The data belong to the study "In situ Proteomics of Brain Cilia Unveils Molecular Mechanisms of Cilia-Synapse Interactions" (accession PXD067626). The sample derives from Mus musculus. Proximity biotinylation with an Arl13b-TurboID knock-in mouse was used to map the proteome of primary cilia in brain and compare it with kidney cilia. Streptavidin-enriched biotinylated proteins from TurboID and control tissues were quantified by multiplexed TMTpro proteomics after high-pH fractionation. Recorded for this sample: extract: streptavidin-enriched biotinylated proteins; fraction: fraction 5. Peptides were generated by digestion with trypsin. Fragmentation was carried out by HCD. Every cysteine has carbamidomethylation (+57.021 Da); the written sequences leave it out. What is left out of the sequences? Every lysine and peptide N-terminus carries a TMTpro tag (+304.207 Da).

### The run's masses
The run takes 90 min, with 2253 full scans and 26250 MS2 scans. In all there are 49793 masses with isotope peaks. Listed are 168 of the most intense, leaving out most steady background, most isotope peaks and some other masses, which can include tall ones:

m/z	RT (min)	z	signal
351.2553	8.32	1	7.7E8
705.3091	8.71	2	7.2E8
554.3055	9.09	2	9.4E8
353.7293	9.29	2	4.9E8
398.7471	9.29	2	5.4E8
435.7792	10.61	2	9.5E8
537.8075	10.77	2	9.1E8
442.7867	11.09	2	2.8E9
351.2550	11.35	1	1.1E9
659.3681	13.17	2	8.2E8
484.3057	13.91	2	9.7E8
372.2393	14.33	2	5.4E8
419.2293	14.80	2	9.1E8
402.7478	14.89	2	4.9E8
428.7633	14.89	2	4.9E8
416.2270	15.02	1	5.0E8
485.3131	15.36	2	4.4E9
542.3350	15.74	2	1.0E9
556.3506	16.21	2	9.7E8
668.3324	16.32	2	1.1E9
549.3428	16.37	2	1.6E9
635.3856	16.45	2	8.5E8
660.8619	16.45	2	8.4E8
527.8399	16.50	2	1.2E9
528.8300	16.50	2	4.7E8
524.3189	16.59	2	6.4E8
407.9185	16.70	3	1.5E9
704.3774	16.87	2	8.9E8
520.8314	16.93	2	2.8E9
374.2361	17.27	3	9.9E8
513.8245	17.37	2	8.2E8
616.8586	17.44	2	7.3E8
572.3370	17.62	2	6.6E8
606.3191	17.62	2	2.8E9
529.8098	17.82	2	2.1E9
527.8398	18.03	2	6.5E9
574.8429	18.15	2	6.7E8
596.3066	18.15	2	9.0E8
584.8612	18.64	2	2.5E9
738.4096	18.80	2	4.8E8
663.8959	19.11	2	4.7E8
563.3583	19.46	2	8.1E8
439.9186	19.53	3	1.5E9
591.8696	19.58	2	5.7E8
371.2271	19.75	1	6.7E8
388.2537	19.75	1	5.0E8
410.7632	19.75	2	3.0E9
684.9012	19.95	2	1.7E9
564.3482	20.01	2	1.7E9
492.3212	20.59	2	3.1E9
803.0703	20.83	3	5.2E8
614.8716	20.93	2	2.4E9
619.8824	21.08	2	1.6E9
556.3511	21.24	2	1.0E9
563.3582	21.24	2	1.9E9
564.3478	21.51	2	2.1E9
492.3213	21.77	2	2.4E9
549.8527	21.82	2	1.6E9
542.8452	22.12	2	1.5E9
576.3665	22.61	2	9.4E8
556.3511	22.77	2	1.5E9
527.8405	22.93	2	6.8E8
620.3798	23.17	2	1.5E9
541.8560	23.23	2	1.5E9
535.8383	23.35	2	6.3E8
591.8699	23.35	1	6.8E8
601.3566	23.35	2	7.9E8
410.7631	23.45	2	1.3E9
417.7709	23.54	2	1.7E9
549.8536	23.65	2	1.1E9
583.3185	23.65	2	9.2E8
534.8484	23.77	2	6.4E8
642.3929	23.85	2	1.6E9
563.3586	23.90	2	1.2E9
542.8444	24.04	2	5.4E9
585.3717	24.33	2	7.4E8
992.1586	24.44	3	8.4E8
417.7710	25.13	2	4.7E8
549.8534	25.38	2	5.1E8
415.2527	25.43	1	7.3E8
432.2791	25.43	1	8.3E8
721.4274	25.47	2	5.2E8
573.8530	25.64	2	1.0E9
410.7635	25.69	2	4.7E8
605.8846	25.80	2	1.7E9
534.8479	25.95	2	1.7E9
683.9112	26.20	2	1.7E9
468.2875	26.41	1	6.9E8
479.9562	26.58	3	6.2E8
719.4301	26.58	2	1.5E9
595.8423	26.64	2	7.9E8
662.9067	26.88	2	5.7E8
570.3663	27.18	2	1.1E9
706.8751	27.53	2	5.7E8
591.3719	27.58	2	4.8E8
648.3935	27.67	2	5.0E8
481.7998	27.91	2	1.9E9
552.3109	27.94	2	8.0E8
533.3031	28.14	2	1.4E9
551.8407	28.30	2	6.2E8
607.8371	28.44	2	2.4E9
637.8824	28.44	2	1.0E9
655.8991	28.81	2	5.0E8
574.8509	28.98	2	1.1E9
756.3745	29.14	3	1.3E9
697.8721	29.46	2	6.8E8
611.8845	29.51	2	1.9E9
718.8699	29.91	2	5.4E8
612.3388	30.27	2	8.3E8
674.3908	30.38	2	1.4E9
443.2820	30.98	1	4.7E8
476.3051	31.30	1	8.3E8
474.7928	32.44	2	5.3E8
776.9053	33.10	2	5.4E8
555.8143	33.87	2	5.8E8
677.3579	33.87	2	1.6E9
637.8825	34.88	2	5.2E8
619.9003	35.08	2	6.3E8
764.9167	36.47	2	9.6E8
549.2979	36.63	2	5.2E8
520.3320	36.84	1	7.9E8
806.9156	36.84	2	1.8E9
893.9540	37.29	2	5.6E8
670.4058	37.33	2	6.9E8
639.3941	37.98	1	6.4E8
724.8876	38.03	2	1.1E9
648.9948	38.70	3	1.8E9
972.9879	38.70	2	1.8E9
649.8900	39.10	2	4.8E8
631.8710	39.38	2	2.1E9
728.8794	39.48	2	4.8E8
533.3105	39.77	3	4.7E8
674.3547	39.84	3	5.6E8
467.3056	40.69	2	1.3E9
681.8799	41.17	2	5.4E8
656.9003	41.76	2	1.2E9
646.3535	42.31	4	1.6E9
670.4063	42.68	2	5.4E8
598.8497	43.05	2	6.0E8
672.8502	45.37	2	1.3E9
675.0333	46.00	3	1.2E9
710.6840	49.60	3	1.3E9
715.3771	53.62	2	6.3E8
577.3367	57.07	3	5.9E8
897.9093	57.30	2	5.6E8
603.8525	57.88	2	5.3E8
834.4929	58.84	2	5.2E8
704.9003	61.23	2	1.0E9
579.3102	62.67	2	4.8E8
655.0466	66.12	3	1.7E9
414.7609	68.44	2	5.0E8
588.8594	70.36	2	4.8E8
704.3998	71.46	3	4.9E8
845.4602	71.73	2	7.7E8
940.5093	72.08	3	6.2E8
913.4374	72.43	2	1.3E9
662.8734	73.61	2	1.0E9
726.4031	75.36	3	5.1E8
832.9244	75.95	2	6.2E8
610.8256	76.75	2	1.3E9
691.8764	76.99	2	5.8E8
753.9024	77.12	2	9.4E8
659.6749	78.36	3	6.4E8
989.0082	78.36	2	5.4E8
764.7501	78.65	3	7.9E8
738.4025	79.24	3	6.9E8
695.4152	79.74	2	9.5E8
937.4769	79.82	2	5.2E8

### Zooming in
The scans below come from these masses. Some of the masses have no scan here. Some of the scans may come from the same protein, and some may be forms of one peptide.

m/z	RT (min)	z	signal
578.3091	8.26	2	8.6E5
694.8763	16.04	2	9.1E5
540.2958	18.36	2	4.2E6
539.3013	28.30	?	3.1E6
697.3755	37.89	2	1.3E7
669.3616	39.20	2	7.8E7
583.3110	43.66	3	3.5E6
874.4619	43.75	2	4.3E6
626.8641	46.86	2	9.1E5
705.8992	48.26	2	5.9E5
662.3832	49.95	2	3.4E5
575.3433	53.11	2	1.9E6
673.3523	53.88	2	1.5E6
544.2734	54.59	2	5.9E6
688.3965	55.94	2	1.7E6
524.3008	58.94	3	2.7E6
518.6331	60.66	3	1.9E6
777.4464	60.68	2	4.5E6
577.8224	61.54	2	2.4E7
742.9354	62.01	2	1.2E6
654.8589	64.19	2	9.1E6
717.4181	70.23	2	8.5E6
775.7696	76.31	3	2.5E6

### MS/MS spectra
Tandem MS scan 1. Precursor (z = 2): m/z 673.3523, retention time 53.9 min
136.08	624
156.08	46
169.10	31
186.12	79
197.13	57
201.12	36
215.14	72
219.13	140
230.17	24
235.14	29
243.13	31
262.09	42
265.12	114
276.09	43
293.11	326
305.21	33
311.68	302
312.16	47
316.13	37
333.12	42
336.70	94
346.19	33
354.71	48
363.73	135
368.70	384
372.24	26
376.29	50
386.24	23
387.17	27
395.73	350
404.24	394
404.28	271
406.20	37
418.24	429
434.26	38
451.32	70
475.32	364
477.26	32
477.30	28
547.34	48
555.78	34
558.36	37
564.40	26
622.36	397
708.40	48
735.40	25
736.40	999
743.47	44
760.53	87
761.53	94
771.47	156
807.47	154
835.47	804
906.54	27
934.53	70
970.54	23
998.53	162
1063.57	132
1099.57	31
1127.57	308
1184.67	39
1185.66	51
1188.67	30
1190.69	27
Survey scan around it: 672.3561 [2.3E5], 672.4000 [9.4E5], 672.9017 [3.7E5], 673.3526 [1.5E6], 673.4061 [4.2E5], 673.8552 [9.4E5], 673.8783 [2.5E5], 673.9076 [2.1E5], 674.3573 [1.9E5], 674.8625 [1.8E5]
Peak identities:
y2	219.13
b1	404.28
b2	475.32
b3	622.36
b4	736.40
b5	835.47
b6	998.53
b7	1127.57
y2-H2O	201.12
b3-CH4SO	558.36
b5-CH4SO	771.47
b6-CH4SO	934.53
b7-CH4SO	1063.57
a1	376.29
a4	708.40
a5	807.47
a6	970.54
a7	1099.57
internal EL-CO	215.14
internal EL	243.13
internal M(+15.99)N	262.09
internal YE-CO	265.12
internal YE	293.11
internal AM(+15.99)N	333.12
internal YEL	406.20
imm(Y)	136.08
whole tag	305.21
Ranked matches:
1. VAM(+15.99)NVYELS (secure, 99%)

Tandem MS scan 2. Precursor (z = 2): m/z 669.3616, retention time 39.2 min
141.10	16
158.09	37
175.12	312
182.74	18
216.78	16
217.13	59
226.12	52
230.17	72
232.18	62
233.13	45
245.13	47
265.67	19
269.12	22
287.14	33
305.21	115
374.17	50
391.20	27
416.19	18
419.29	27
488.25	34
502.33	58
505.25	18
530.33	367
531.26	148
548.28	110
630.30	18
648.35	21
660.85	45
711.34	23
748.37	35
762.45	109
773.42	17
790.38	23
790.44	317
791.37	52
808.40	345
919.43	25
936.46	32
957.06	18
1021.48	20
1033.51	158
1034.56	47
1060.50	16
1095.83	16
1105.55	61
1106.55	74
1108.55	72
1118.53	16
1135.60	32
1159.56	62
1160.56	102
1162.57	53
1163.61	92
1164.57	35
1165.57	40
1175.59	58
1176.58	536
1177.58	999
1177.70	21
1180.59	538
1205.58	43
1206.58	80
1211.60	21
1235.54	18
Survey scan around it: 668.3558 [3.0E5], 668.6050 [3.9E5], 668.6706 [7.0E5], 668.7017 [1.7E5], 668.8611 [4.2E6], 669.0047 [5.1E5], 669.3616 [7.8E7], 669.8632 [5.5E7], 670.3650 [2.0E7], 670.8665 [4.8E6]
Peak identities:
y1	175.12
y4	548.28
y5	711.34
y6	808.40
y7	936.46
b2	530.33
b4	790.44
b6	1034.56
b7	1163.61
y1-NH3	158.09
y2-NH3	287.14
y4-NH3	531.26
y6-H2O	790.38
y6-NH3	791.37
y7-NH3	919.43
b4-NH3	773.42
a2	502.33
a4	762.45
precursor-NH3²⁺	660.85
internal PFE	374.17
internal PYPF	505.25
whole tag	305.21
Ranked matches:
1. PQPYPFER (secure, 99%)

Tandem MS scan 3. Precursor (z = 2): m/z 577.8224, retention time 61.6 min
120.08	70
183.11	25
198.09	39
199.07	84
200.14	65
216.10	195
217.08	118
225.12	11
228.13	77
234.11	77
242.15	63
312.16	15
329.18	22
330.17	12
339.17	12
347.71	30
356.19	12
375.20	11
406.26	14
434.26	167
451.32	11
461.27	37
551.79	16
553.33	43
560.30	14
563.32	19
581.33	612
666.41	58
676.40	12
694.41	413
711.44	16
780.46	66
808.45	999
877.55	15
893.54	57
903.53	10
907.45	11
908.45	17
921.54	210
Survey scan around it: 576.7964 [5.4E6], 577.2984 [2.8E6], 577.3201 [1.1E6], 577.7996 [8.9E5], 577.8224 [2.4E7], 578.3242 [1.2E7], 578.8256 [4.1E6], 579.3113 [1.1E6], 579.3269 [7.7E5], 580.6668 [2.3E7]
Peak identities:
y2	234.11
b1	434.26
b2	581.33
b3	694.41
b4	808.45
b5	921.54
y2-H2O	216.10
y2-NH3	217.08
y3-H2O	329.18
y3-NH3	330.17
b2-H2O	563.32
b3-H2O	676.40
b5-H2O	903.53
a1	406.26
a2	553.33
a3	666.41
a4	780.46
a5	893.54
internal IN-CO	200.14
internal IN	228.13
internal LQ	242.15
internal NLQ	356.19
internal FIN	375.20
imm(F)	120.08
Ranked matches:
1. EFINLQS (secure, 98%)

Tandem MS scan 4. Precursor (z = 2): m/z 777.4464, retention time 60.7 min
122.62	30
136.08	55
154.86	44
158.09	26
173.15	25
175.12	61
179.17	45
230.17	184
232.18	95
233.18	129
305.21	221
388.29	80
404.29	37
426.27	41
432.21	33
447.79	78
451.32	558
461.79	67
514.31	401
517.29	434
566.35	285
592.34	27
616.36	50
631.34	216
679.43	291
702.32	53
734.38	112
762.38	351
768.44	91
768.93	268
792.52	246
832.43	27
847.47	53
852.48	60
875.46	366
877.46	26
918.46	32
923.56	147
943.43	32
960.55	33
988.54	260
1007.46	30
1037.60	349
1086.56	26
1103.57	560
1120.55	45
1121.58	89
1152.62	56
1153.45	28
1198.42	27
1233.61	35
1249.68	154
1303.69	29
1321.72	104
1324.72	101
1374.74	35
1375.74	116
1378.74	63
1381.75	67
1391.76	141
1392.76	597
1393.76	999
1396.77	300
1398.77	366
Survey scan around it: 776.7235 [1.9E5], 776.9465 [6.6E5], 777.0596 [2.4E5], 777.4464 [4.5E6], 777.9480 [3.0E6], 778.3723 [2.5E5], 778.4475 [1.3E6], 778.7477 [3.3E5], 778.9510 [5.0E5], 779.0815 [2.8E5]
Peak identities:
y1	451.32
y2	566.35
y3	679.43
y4	792.52
y5	923.56
y6	1037.60
y7	1152.62
b2	517.29
b3	631.34
b4	762.38
b5	875.46
b6	988.54
b7	1103.57
a4	734.38
a5	847.47
a6	960.55
precursor-H2O²⁺	768.44
precursor-NH3²⁺	768.93
whole tag	305.21
Ranked matches:
1. PDNMLLDK (secure, 99%)

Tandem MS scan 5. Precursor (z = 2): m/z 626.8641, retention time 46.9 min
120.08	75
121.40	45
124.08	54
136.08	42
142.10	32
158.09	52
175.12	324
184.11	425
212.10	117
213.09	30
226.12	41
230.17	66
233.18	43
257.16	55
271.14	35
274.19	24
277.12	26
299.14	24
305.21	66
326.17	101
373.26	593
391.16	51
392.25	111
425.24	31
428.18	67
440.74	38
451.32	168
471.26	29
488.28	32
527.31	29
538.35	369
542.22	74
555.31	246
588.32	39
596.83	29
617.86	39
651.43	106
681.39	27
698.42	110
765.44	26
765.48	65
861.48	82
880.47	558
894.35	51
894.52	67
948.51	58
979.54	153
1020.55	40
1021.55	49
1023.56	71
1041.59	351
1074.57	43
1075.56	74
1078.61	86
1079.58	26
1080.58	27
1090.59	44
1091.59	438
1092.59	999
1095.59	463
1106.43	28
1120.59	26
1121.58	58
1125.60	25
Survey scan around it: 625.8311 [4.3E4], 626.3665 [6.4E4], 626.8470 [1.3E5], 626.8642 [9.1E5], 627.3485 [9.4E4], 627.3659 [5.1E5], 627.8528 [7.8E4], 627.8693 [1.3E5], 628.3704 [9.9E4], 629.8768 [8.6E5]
Peak identities:
y1	175.12
y2	274.19
y3	373.26
y4	488.28
y6	698.42
y7	861.48
b1	392.25
b2	555.31
b5	880.47
b6	979.54
b7	1078.61
y1-NH3	158.09
y2-NH3	257.16
y4-NH3	471.26
y6-NH3	681.39
a2	527.31
precursor-H2O²⁺	617.86
internal PLD	326.17
internal PLDV	425.24
imm(Y)	136.08
whole tag	305.21
Ranked matches:
1. SYPLDVVR (secure, 99%)

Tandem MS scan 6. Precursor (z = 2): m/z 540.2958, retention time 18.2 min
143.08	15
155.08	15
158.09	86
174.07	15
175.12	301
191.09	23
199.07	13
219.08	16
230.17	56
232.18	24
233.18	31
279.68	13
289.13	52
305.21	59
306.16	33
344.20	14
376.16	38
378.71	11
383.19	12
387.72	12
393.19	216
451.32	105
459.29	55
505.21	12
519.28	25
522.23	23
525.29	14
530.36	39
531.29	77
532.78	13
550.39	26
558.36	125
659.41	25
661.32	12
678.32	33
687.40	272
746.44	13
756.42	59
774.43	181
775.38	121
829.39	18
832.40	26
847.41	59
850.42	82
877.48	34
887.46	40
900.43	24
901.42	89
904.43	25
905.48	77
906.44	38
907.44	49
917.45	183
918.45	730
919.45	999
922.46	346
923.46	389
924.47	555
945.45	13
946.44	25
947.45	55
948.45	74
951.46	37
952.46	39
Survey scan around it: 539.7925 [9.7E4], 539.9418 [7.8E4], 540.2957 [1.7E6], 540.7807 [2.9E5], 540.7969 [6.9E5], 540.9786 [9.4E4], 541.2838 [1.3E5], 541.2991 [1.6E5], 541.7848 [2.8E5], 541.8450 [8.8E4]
Peak identities:
y1	175.12
y2	306.16
y3	393.19
y4	522.23
y6	678.32
b2	459.29
b3	558.36
b4	687.40
b5	774.43
b6	905.48
y1-NH3	158.09
y2-NH3	289.13
y3-NH3	376.16
y4-NH3	505.21
b5-H2O	756.42
b6-H2O	887.46
a3	530.36
a4	659.41
a5	746.44
a6	877.48
precursor-H2O²⁺	531.29
whole tag	305.21
Ranked matches:
1. PGVESMR (secure, 99%)

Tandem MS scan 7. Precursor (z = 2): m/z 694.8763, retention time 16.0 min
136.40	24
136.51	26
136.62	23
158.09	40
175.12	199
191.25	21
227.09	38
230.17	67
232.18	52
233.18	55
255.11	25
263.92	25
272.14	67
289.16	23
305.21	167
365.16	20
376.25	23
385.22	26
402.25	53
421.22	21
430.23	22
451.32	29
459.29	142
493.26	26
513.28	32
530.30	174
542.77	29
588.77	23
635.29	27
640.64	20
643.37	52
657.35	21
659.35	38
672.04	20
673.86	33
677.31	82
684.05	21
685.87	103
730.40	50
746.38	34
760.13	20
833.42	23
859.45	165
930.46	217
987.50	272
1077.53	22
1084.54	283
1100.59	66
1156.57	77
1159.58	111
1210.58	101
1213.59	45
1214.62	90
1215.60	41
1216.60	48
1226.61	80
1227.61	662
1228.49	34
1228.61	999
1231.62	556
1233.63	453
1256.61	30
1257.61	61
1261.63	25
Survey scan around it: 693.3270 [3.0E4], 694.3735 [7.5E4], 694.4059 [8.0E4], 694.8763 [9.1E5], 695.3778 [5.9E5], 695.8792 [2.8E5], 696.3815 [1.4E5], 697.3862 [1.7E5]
Peak identities:
y1	175.12
y2	289.16
y3	402.25
y4	530.30
y5	659.35
y6	746.38
y7	833.42
y8	930.46
b2	459.29
b4	643.37
b5	730.40
b6	859.45
b8	1100.59
y1-NH3	158.09
y2-NH3	272.14
y3-NH3	385.22
y4-NH3	513.28
precursor-H2O²⁺	685.87
whole tag	305.21
Ranked matches:
1. PGPSSEQLNR (secure, 99%)

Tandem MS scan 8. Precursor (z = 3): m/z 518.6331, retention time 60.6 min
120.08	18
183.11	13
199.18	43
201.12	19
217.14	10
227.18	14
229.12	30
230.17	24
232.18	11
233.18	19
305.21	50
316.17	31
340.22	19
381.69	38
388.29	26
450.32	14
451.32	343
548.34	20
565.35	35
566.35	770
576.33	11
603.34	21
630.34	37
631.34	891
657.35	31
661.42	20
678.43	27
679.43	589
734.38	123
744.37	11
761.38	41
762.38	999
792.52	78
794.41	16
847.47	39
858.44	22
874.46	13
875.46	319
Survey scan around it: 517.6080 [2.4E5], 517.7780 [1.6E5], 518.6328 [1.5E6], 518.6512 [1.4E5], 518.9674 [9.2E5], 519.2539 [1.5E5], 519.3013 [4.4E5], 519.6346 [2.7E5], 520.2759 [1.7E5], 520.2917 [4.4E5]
The same neutral mass as scan 4, in a different charge state and at about the same time. Shared peaks include that scan's b3, b4, b5, y1, y2, y3 and y4.
Peak identities:
y1	451.32
y2	566.35
y3	679.43
y3²⁺	340.22
y4	792.52
b3	631.34
b4	762.38
b5	875.46
y2-H2O	548.34
y3-H2O	661.42
b4-H2O	744.37
b5-NH3	858.44
a3	603.34
a4	734.38
a5	847.47
internal LL-CO	199.18
internal LD-CO	201.12
internal LL	227.18
internal LD	229.12
whole tag	305.21
Ranked matches:
1. PDNMLLDK (secure, 99%)

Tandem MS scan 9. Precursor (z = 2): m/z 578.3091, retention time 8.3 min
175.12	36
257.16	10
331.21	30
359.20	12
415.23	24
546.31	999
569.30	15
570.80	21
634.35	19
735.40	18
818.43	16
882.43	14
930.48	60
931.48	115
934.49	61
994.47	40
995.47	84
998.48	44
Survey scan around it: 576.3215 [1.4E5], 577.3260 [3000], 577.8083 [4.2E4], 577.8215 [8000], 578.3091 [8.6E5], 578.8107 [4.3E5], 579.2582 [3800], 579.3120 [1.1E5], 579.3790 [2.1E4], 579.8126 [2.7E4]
Peak identities:
y1	175.12
b4	634.35
b5	735.40
b6	882.43
y2-NH3	257.16
b6-CH4SO	818.43
precursor-CH4SO²⁺	546.31
precursor-H2O²⁺	569.30
Ranked matches:
1. GNSATM(+15.99)VR (probable, 90%)

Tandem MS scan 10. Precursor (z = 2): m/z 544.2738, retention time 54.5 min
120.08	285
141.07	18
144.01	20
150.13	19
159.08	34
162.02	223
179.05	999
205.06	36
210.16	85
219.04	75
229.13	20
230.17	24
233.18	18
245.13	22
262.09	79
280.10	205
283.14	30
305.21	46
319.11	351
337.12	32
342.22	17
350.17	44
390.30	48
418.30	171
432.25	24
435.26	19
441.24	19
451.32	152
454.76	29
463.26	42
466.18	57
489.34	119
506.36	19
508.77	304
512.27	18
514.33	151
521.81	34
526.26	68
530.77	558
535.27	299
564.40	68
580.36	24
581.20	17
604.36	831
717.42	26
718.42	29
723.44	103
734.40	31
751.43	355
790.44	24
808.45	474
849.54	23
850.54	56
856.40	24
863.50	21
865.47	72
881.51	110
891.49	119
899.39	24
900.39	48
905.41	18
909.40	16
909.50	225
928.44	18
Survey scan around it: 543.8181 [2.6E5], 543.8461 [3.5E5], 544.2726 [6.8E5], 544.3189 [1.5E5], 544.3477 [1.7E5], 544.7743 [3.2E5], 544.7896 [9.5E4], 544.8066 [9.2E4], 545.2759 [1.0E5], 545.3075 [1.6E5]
Peak identities:
y1	179.05
y2	280.10
y3	337.12
b1	418.30
b2	489.34
b3	604.36
b4	751.43
b5	808.45
b6	909.50
y2-H2O	262.09
y3-H2O	319.11
y4-H2O	466.18
y5-H2O	581.20
b5-H2O	790.44
b6-H2O	891.49
a1	390.30
a4	723.44
a6	881.51
precursor-H2O²⁺	535.27
internal GT-H2O	141.07
internal GT	159.08
imm(F)	120.08
whole tag	305.21
Ranked matches:
1. LADFGTC (secure, 99%)

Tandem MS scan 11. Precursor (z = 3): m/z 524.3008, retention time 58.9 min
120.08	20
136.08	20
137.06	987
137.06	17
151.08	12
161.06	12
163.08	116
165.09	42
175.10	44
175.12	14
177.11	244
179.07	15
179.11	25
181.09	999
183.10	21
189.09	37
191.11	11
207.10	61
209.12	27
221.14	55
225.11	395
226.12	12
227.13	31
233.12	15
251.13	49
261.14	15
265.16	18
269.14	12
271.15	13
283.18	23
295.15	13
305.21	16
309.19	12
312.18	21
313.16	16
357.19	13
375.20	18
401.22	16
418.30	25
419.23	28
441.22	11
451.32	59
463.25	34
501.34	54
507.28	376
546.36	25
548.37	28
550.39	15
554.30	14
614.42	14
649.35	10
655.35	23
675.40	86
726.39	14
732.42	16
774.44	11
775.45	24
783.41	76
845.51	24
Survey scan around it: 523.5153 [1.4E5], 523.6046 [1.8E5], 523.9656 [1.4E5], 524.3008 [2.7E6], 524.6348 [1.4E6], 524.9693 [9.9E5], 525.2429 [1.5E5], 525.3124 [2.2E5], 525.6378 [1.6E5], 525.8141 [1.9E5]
Peak identities:
y1	175.12
y2	312.18
y3	441.22
y4	554.30
y5	655.35
y6	726.39
y7	783.41
b1	418.30
b2	546.36
b3	675.40
b5	845.51
y2-NH3	295.15
whole tag	305.21
Ranked matches:
1. LQELGATLEHR (probable, 90%)

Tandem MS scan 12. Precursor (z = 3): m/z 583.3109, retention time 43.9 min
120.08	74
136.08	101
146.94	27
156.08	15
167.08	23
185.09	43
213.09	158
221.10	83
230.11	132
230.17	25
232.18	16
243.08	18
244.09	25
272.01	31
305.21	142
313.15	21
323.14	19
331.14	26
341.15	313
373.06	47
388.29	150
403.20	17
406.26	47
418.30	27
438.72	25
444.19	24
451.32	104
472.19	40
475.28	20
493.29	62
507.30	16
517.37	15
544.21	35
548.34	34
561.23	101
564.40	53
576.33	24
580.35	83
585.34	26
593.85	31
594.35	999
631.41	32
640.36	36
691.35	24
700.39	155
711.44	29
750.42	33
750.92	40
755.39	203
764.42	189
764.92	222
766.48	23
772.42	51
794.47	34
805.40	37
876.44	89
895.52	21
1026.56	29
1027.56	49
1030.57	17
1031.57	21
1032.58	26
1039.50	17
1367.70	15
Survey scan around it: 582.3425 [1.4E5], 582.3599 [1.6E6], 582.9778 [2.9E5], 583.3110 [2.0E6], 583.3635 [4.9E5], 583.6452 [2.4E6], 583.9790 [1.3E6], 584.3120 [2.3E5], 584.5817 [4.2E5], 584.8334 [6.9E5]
Peak identities:
y2	221.10
y5	561.23
b1	406.26
b2	493.29
b3	640.36
b4	755.39
b5²⁺	594.35
b7²⁺	700.39
b8²⁺	764.42
y3-H2O	331.14
y5-NH3	544.21
b2-H2O	475.28
b5-H2O²⁺	585.34
internal PD-CO	185.09
internal PD	213.09
internal DQ	244.09
internal PDQ	341.15
internal PDQM	472.19
internal DK	548.34
imm(F)	120.08
whole tag	305.21
b8²⁺+i	764.92
Ranked matches:
1. TSFDKPDQMA (secure, 99%)

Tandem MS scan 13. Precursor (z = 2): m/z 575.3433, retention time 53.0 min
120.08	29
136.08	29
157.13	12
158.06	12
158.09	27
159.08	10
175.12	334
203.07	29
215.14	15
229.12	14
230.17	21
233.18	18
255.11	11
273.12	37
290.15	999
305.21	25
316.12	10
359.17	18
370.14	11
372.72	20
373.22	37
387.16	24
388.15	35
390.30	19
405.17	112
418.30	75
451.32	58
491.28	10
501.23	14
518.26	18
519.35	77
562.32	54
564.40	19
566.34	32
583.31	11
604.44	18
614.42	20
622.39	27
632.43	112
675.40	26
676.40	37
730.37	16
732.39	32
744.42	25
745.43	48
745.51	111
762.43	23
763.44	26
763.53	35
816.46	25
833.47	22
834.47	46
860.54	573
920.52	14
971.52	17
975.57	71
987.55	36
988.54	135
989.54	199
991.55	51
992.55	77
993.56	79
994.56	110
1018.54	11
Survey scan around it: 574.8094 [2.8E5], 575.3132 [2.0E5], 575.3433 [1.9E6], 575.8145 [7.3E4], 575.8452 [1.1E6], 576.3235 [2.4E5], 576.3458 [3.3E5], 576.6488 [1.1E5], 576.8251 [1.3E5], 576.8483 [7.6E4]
Peak identities:
y1	175.12
y2	290.15
y3	405.17
y4	518.26
y6	732.39
b1	418.30
b2	519.35
b3	632.43
b4	745.51
b5	860.54
b6	975.57
y1-NH3	158.09
y2-NH3	273.12
y3-H2O	387.16
y3-NH3	388.15
y4-NH3	501.23
b3-H2O	614.42
a1	390.30
a3	604.44
precursor-H2O²⁺	566.34
internal TI	215.14
internal LN(+0.98)	229.12
whole tag	305.21
Ranked matches:
1. LTILN(+0.98)DR (secure, 99%)

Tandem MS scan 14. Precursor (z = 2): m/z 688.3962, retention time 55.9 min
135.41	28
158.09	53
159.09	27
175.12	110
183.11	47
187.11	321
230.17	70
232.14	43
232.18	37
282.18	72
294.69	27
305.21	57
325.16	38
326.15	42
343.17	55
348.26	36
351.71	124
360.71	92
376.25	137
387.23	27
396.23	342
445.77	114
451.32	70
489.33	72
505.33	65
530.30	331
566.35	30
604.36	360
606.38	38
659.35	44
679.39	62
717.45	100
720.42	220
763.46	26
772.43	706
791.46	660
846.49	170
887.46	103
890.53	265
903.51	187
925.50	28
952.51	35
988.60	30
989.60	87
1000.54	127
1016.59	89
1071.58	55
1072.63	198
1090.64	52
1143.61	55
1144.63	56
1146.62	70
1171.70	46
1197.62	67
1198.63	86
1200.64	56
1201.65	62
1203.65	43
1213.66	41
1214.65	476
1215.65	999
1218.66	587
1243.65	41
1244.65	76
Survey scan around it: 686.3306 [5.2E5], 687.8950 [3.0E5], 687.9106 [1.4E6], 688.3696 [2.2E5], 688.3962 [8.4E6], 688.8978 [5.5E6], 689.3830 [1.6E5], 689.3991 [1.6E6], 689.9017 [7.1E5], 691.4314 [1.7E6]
Peak identities:
y1	175.12
y2	232.14
y5	530.30
y6	659.35
y7	772.43
y8	887.46
y9	1000.54
b1	376.25
b2	489.33
b3	604.36
b4	717.45
b5	846.49
b6	903.51
b7	1016.59
y1-NH3	158.09
y3-NH3	343.17
a1	348.26
a7	988.60
precursor-H2O²⁺	679.39
whole tag	305.21
Ranked matches:
1. ALDLEGLQGR (secure, 99%)

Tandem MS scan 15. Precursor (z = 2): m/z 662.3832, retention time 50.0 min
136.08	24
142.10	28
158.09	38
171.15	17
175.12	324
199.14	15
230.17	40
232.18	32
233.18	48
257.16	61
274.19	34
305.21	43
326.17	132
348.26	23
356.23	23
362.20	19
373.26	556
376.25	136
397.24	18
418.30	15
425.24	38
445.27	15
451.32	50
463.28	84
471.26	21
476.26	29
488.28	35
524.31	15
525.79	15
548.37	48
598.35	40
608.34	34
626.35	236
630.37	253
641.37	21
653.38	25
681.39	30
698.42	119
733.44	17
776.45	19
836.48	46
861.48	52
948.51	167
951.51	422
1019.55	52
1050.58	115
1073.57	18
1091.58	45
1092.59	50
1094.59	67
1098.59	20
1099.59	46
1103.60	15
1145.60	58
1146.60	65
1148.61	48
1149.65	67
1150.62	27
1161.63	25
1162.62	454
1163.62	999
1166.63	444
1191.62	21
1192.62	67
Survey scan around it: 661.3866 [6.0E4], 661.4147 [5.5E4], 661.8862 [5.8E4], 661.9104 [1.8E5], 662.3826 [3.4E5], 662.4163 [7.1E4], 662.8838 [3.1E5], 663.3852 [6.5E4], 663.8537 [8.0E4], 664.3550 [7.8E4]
Relative to scan 5, the neutral mass is about 71.04 Da heavier. Shared peaks include scan 5's y1, y2, y3, y4, y6 and y7. Moved by the same mass: scan 5's b1 to 463.28 (b2 here), b2 to 626.35 (b3 here), b5 to 951.51 (b6 here), b6 to 1050.58 (b7 here), b7 to 1149.65 (b8 here).
Peak identities:
y1	175.12
y2	274.19
y3	373.26
y4	488.28
y6	698.42
y7	861.48
y8	948.51
b1	376.25
b2	463.28
b3	626.35
b5	836.48
b6	951.51
b7	1050.58
b8	1149.65
y1-NH3	158.09
y2-NH3	257.16
y3-NH3	356.23
y4-NH3	471.26
y6-NH3	681.39
b2-H2O	445.27
b3-H2O	608.34
a1	348.26
a3	598.35
precursor-H2O²⁺	653.38
internal VV-CO	171.15
internal VV	199.14
internal PLD	326.17
internal PLDV	425.24
internal PLDVV	524.31
imm(Y)	136.08
whole tag	305.21
Ranked matches:
1. ASYPLDVVR (secure, 99%)

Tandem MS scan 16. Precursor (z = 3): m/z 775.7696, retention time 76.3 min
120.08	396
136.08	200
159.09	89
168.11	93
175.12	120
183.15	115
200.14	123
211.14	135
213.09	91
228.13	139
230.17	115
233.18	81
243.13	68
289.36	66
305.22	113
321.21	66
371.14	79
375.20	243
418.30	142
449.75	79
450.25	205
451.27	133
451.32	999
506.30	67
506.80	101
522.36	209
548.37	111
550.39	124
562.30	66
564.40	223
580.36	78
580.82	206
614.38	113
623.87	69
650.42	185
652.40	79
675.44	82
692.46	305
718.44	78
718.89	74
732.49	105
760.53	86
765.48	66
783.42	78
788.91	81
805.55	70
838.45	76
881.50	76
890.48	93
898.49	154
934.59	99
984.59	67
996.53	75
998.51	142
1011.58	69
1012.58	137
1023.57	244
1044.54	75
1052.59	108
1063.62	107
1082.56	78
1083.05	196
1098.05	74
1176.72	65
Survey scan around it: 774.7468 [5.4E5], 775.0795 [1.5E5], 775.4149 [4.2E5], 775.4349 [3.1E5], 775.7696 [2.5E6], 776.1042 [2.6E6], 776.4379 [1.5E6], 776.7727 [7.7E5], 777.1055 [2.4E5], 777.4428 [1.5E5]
Peak identities:
y1	451.32
y2	522.36
y3	650.42
y7	1052.59
b1	418.30
b3	652.40
b4	765.48
b6	1023.57
b7²⁺	580.82
b11²⁺	788.91
b12²⁺	838.45
imm(Y)	136.08
whole tag	305.22
Ranked matches:
1. LYALEEHLSSEVQAK (secure, 98%)

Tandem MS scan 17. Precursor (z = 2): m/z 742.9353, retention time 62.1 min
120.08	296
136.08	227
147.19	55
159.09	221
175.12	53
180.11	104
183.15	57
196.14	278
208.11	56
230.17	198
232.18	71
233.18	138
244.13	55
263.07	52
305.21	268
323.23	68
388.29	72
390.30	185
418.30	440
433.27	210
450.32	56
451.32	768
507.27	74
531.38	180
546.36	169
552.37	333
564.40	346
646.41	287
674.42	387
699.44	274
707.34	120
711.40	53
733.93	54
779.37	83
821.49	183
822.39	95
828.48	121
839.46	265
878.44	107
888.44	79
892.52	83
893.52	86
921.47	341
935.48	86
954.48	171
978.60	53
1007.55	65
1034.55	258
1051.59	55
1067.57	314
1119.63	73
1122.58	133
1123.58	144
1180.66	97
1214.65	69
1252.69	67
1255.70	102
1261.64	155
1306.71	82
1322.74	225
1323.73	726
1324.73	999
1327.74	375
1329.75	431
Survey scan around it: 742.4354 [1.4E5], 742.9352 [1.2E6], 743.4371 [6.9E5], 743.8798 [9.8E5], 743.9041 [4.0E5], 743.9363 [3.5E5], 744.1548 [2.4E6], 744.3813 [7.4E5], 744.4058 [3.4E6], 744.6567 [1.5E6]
Peak identities:
y1	451.32
y2	564.40
y4	839.46
y5	954.48
y6	1067.57
b1	418.30
b2	531.38
b3	646.41
b5	921.47
b6	1034.55
a1	390.30
precursor-H2O²⁺	733.93
whole tag	305.21
Ranked matches:
1. ILDCDLK (probable, 95%)

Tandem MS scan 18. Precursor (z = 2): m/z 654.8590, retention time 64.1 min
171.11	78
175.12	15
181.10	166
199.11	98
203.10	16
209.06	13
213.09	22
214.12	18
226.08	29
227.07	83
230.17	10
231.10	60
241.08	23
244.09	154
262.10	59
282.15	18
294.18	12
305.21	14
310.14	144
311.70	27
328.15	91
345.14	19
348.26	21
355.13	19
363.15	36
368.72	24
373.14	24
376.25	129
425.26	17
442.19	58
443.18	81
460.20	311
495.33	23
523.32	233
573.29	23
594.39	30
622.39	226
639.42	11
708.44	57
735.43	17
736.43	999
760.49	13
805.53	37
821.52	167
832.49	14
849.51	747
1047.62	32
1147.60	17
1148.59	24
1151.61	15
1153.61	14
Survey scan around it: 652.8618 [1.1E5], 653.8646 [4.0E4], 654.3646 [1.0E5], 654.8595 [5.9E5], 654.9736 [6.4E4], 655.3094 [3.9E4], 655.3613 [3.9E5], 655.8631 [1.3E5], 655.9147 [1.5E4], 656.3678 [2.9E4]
Peak identities:
y2	262.10
y3	363.15
y4	460.20
y5	573.29
b1	376.25
b2	523.32
b3	622.39
b4	736.43
b5	849.51
b7	1047.62
y2-H2O	244.09
y3-H2O	345.14
y4-H2O	442.19
y4-NH3	443.18
b5-NH3	832.49
a1	348.26
a2	495.33
a3	594.39
a4	708.44
a5	821.52
internal PT-CO	171.11
internal PT-H2O	181.10
internal PT	199.11
internal TE-CO	203.10
internal TE-H2O	213.09
internal VN	214.12
internal TE	231.10
internal PTE-H2O	310.14
internal PTE	328.15
whole tag	305.21
Ranked matches:
1. AFVNLPTEN (secure, 99%)

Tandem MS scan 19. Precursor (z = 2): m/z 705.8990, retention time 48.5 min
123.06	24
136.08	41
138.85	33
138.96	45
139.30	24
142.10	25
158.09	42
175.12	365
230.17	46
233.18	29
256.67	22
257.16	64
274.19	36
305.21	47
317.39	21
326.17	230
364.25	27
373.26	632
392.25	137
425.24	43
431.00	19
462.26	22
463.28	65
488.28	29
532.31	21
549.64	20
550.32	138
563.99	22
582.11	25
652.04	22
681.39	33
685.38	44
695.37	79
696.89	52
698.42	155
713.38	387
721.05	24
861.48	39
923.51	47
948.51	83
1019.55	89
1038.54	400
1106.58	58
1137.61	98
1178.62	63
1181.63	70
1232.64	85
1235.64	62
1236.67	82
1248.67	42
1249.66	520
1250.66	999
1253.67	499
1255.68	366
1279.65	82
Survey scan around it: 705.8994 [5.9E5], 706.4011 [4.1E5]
Compared with scan 15, the neutral mass is about 87.03 Da heavier. Shared peaks include that scan's y1, y2, y3, y4, y6, y7 and y8. Shifted by that mass: scan 15's b1 to 463.28 (b2 here), b2 to 550.32 (b3 here), b3 to 713.38 (b4 here), b5 to 923.51 (b6 here), b6 to 1038.54 (b7 here).
Peak identities:
y1	175.12
y2	274.19
y3	373.26
y4	488.28
y6	698.42
y7	861.48
y8	948.51
y9	1019.55
b1	392.25
b2	463.28
b3	550.32
b4	713.38
b6	923.51
b7	1038.54
b8	1137.61
y1-NH3	158.09
y2-NH3	257.16
y6-NH3	681.39
b3-H2O	532.31
b4-H2O	695.37
a1	364.25
a4	685.38
precursor-H2O²⁺	696.89
internal PLD	326.17
internal PLDV	425.24
imm(Y)	136.08
whole tag	305.21
Ranked matches:
1. SASYPLDVVR (secure, 99%)

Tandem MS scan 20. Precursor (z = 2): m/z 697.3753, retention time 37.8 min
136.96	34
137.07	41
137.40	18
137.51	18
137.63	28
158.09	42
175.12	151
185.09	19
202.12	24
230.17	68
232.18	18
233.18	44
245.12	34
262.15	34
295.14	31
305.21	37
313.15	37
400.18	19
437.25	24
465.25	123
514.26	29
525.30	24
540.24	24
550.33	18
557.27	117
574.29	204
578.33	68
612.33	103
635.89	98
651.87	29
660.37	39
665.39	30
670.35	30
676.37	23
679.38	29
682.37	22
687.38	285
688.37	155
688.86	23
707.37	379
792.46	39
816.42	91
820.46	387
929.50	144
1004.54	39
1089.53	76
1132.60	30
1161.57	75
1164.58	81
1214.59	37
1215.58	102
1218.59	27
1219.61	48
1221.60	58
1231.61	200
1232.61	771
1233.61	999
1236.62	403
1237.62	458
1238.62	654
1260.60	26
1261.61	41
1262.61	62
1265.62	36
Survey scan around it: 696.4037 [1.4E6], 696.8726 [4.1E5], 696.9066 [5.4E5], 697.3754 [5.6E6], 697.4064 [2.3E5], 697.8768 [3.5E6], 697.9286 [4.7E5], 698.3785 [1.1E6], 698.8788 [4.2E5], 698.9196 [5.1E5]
Peak identities:
y1	175.12
y2	262.15
y5	574.29
y6	687.38
y7	816.42
y8	929.50
b1	465.25
b2	578.33
b3	707.37
b4	820.46
b6	1004.54
b7	1132.60
y1-NH3	158.09
y2-NH3	245.12
y5-NH3	557.27
y6-NH3	670.35
a1	437.25
a2	550.33
a3	679.38
a4	792.46
precursor-H2O²⁺	688.37
precursor-NH3²⁺	688.86
internal PSQ-H2O	295.14
internal PSQ	313.15
internal PSQS	400.18
whole tag	305.21
Ranked matches:
1. CLELPSQSR (secure, 99%)

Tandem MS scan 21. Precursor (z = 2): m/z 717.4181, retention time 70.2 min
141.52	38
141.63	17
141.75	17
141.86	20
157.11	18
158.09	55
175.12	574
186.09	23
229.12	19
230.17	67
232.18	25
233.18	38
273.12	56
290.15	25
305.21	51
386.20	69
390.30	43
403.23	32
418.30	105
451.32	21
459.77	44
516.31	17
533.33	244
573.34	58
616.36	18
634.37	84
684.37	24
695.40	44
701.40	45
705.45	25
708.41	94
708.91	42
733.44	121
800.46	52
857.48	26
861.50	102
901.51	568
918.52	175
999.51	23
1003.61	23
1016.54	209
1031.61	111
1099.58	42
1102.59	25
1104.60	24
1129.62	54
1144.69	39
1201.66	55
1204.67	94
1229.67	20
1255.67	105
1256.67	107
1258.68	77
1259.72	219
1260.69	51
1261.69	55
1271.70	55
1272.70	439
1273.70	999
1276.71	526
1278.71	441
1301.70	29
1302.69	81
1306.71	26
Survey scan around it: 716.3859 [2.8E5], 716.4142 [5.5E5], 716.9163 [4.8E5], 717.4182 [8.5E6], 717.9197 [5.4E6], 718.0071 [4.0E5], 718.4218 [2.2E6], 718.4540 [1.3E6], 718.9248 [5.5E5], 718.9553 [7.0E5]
Peak identities:
y1	175.12
y2	290.15
y3	403.23
y4	516.31
y5	573.34
y6	701.40
y7	800.46
y8	901.51
y9	1016.54
b1	418.30
b2	533.33
b3	634.37
b4	733.44
b5	861.50
b6	918.52
b7	1031.61
b8	1144.69
b9	1259.72
y1-H2O	157.11
y1-NH3	158.09
y2-NH3	273.12
y3-NH3	386.20
y6-NH3	684.37
y9-NH3	999.51
b3-H2O	616.36
a1	390.30
a4	705.45
a7	1003.61
precursor-H2O²⁺	708.41
precursor-NH3²⁺	708.91
internal QG	186.09
internal LD	229.12
whole tag	305.21
Ranked matches:
1. LDTVQGILDR (secure, 99%)

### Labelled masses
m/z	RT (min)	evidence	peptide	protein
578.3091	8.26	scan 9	GNSATM(+15.99)VR	Slc25a42
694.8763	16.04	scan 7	PGPSSEQLNR	Slc25a46
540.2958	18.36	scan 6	PGVESMR	Nckap1
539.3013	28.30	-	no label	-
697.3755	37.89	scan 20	CLELPSQSR	Nckap1
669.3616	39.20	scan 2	PQPYPFER	Slc25a42
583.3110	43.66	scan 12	TSFDKPDQMA	Nckap1
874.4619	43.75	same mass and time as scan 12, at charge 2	TSFDKPDQMA	Nckap1
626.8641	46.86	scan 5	SYPLDVVR	Slc25a42
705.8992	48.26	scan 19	SASYPLDVVR	Slc25a42
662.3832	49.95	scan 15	ASYPLDVVR	Slc25a42
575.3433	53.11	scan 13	LTILN(+0.98)DR	Nckap1 (or a close relative)
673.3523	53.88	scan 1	VAM(+15.99)NVYELS	Nckap1
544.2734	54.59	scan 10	LADFGTC	Rock2 (or a close relative)
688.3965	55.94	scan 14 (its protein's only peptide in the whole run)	ALDLEGLQGR	Brat1 (rests on one peptide)
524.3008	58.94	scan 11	LQELGATLEHR	Thtpa
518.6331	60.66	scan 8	PDNMLLDK	Rock2 (or a close relative)
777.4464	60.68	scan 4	PDNMLLDK	Rock2 (or a close relative)
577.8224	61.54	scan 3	EFINLQS	Rock2
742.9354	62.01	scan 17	ILDCDLK	Rock2
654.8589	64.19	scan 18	AFVNLPTEN	Nckap1
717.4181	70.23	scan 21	LDTVQGILDR	Chmp7
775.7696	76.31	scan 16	LYALEEHLSSEVQAK	Rock2

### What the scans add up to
- Scans 1, 6, 12, 13, 18 and 20: 6 peptides of Nck-associated protein 1 (Nckap1, P28660). These scans cover residues 17-23, 556-564, 660-666, 813-821, 882-891 and 954-962 of its 1128 residues. 1 of the peptides could also come from a close relative.
- Scans 2, 5, 9, 15 and 19: 5 peptides of Mitochondrial coenzyme A transporter SLC25A42 (Slc25a42, Q8R0Y8). These scans cover residues 92-99, 222-229 and 242-251 of its 318 residues.
- Scans 3, 4, 8, 10, 16 and 17: 5 peptides of Rho-associated protein kinase 2 (Rock2, P70336). These scans cover residues 217-224, 230-236, 449-463, 619-625 and 763-769 of its 1388 residues. 2 of the peptides could also come from a close relative.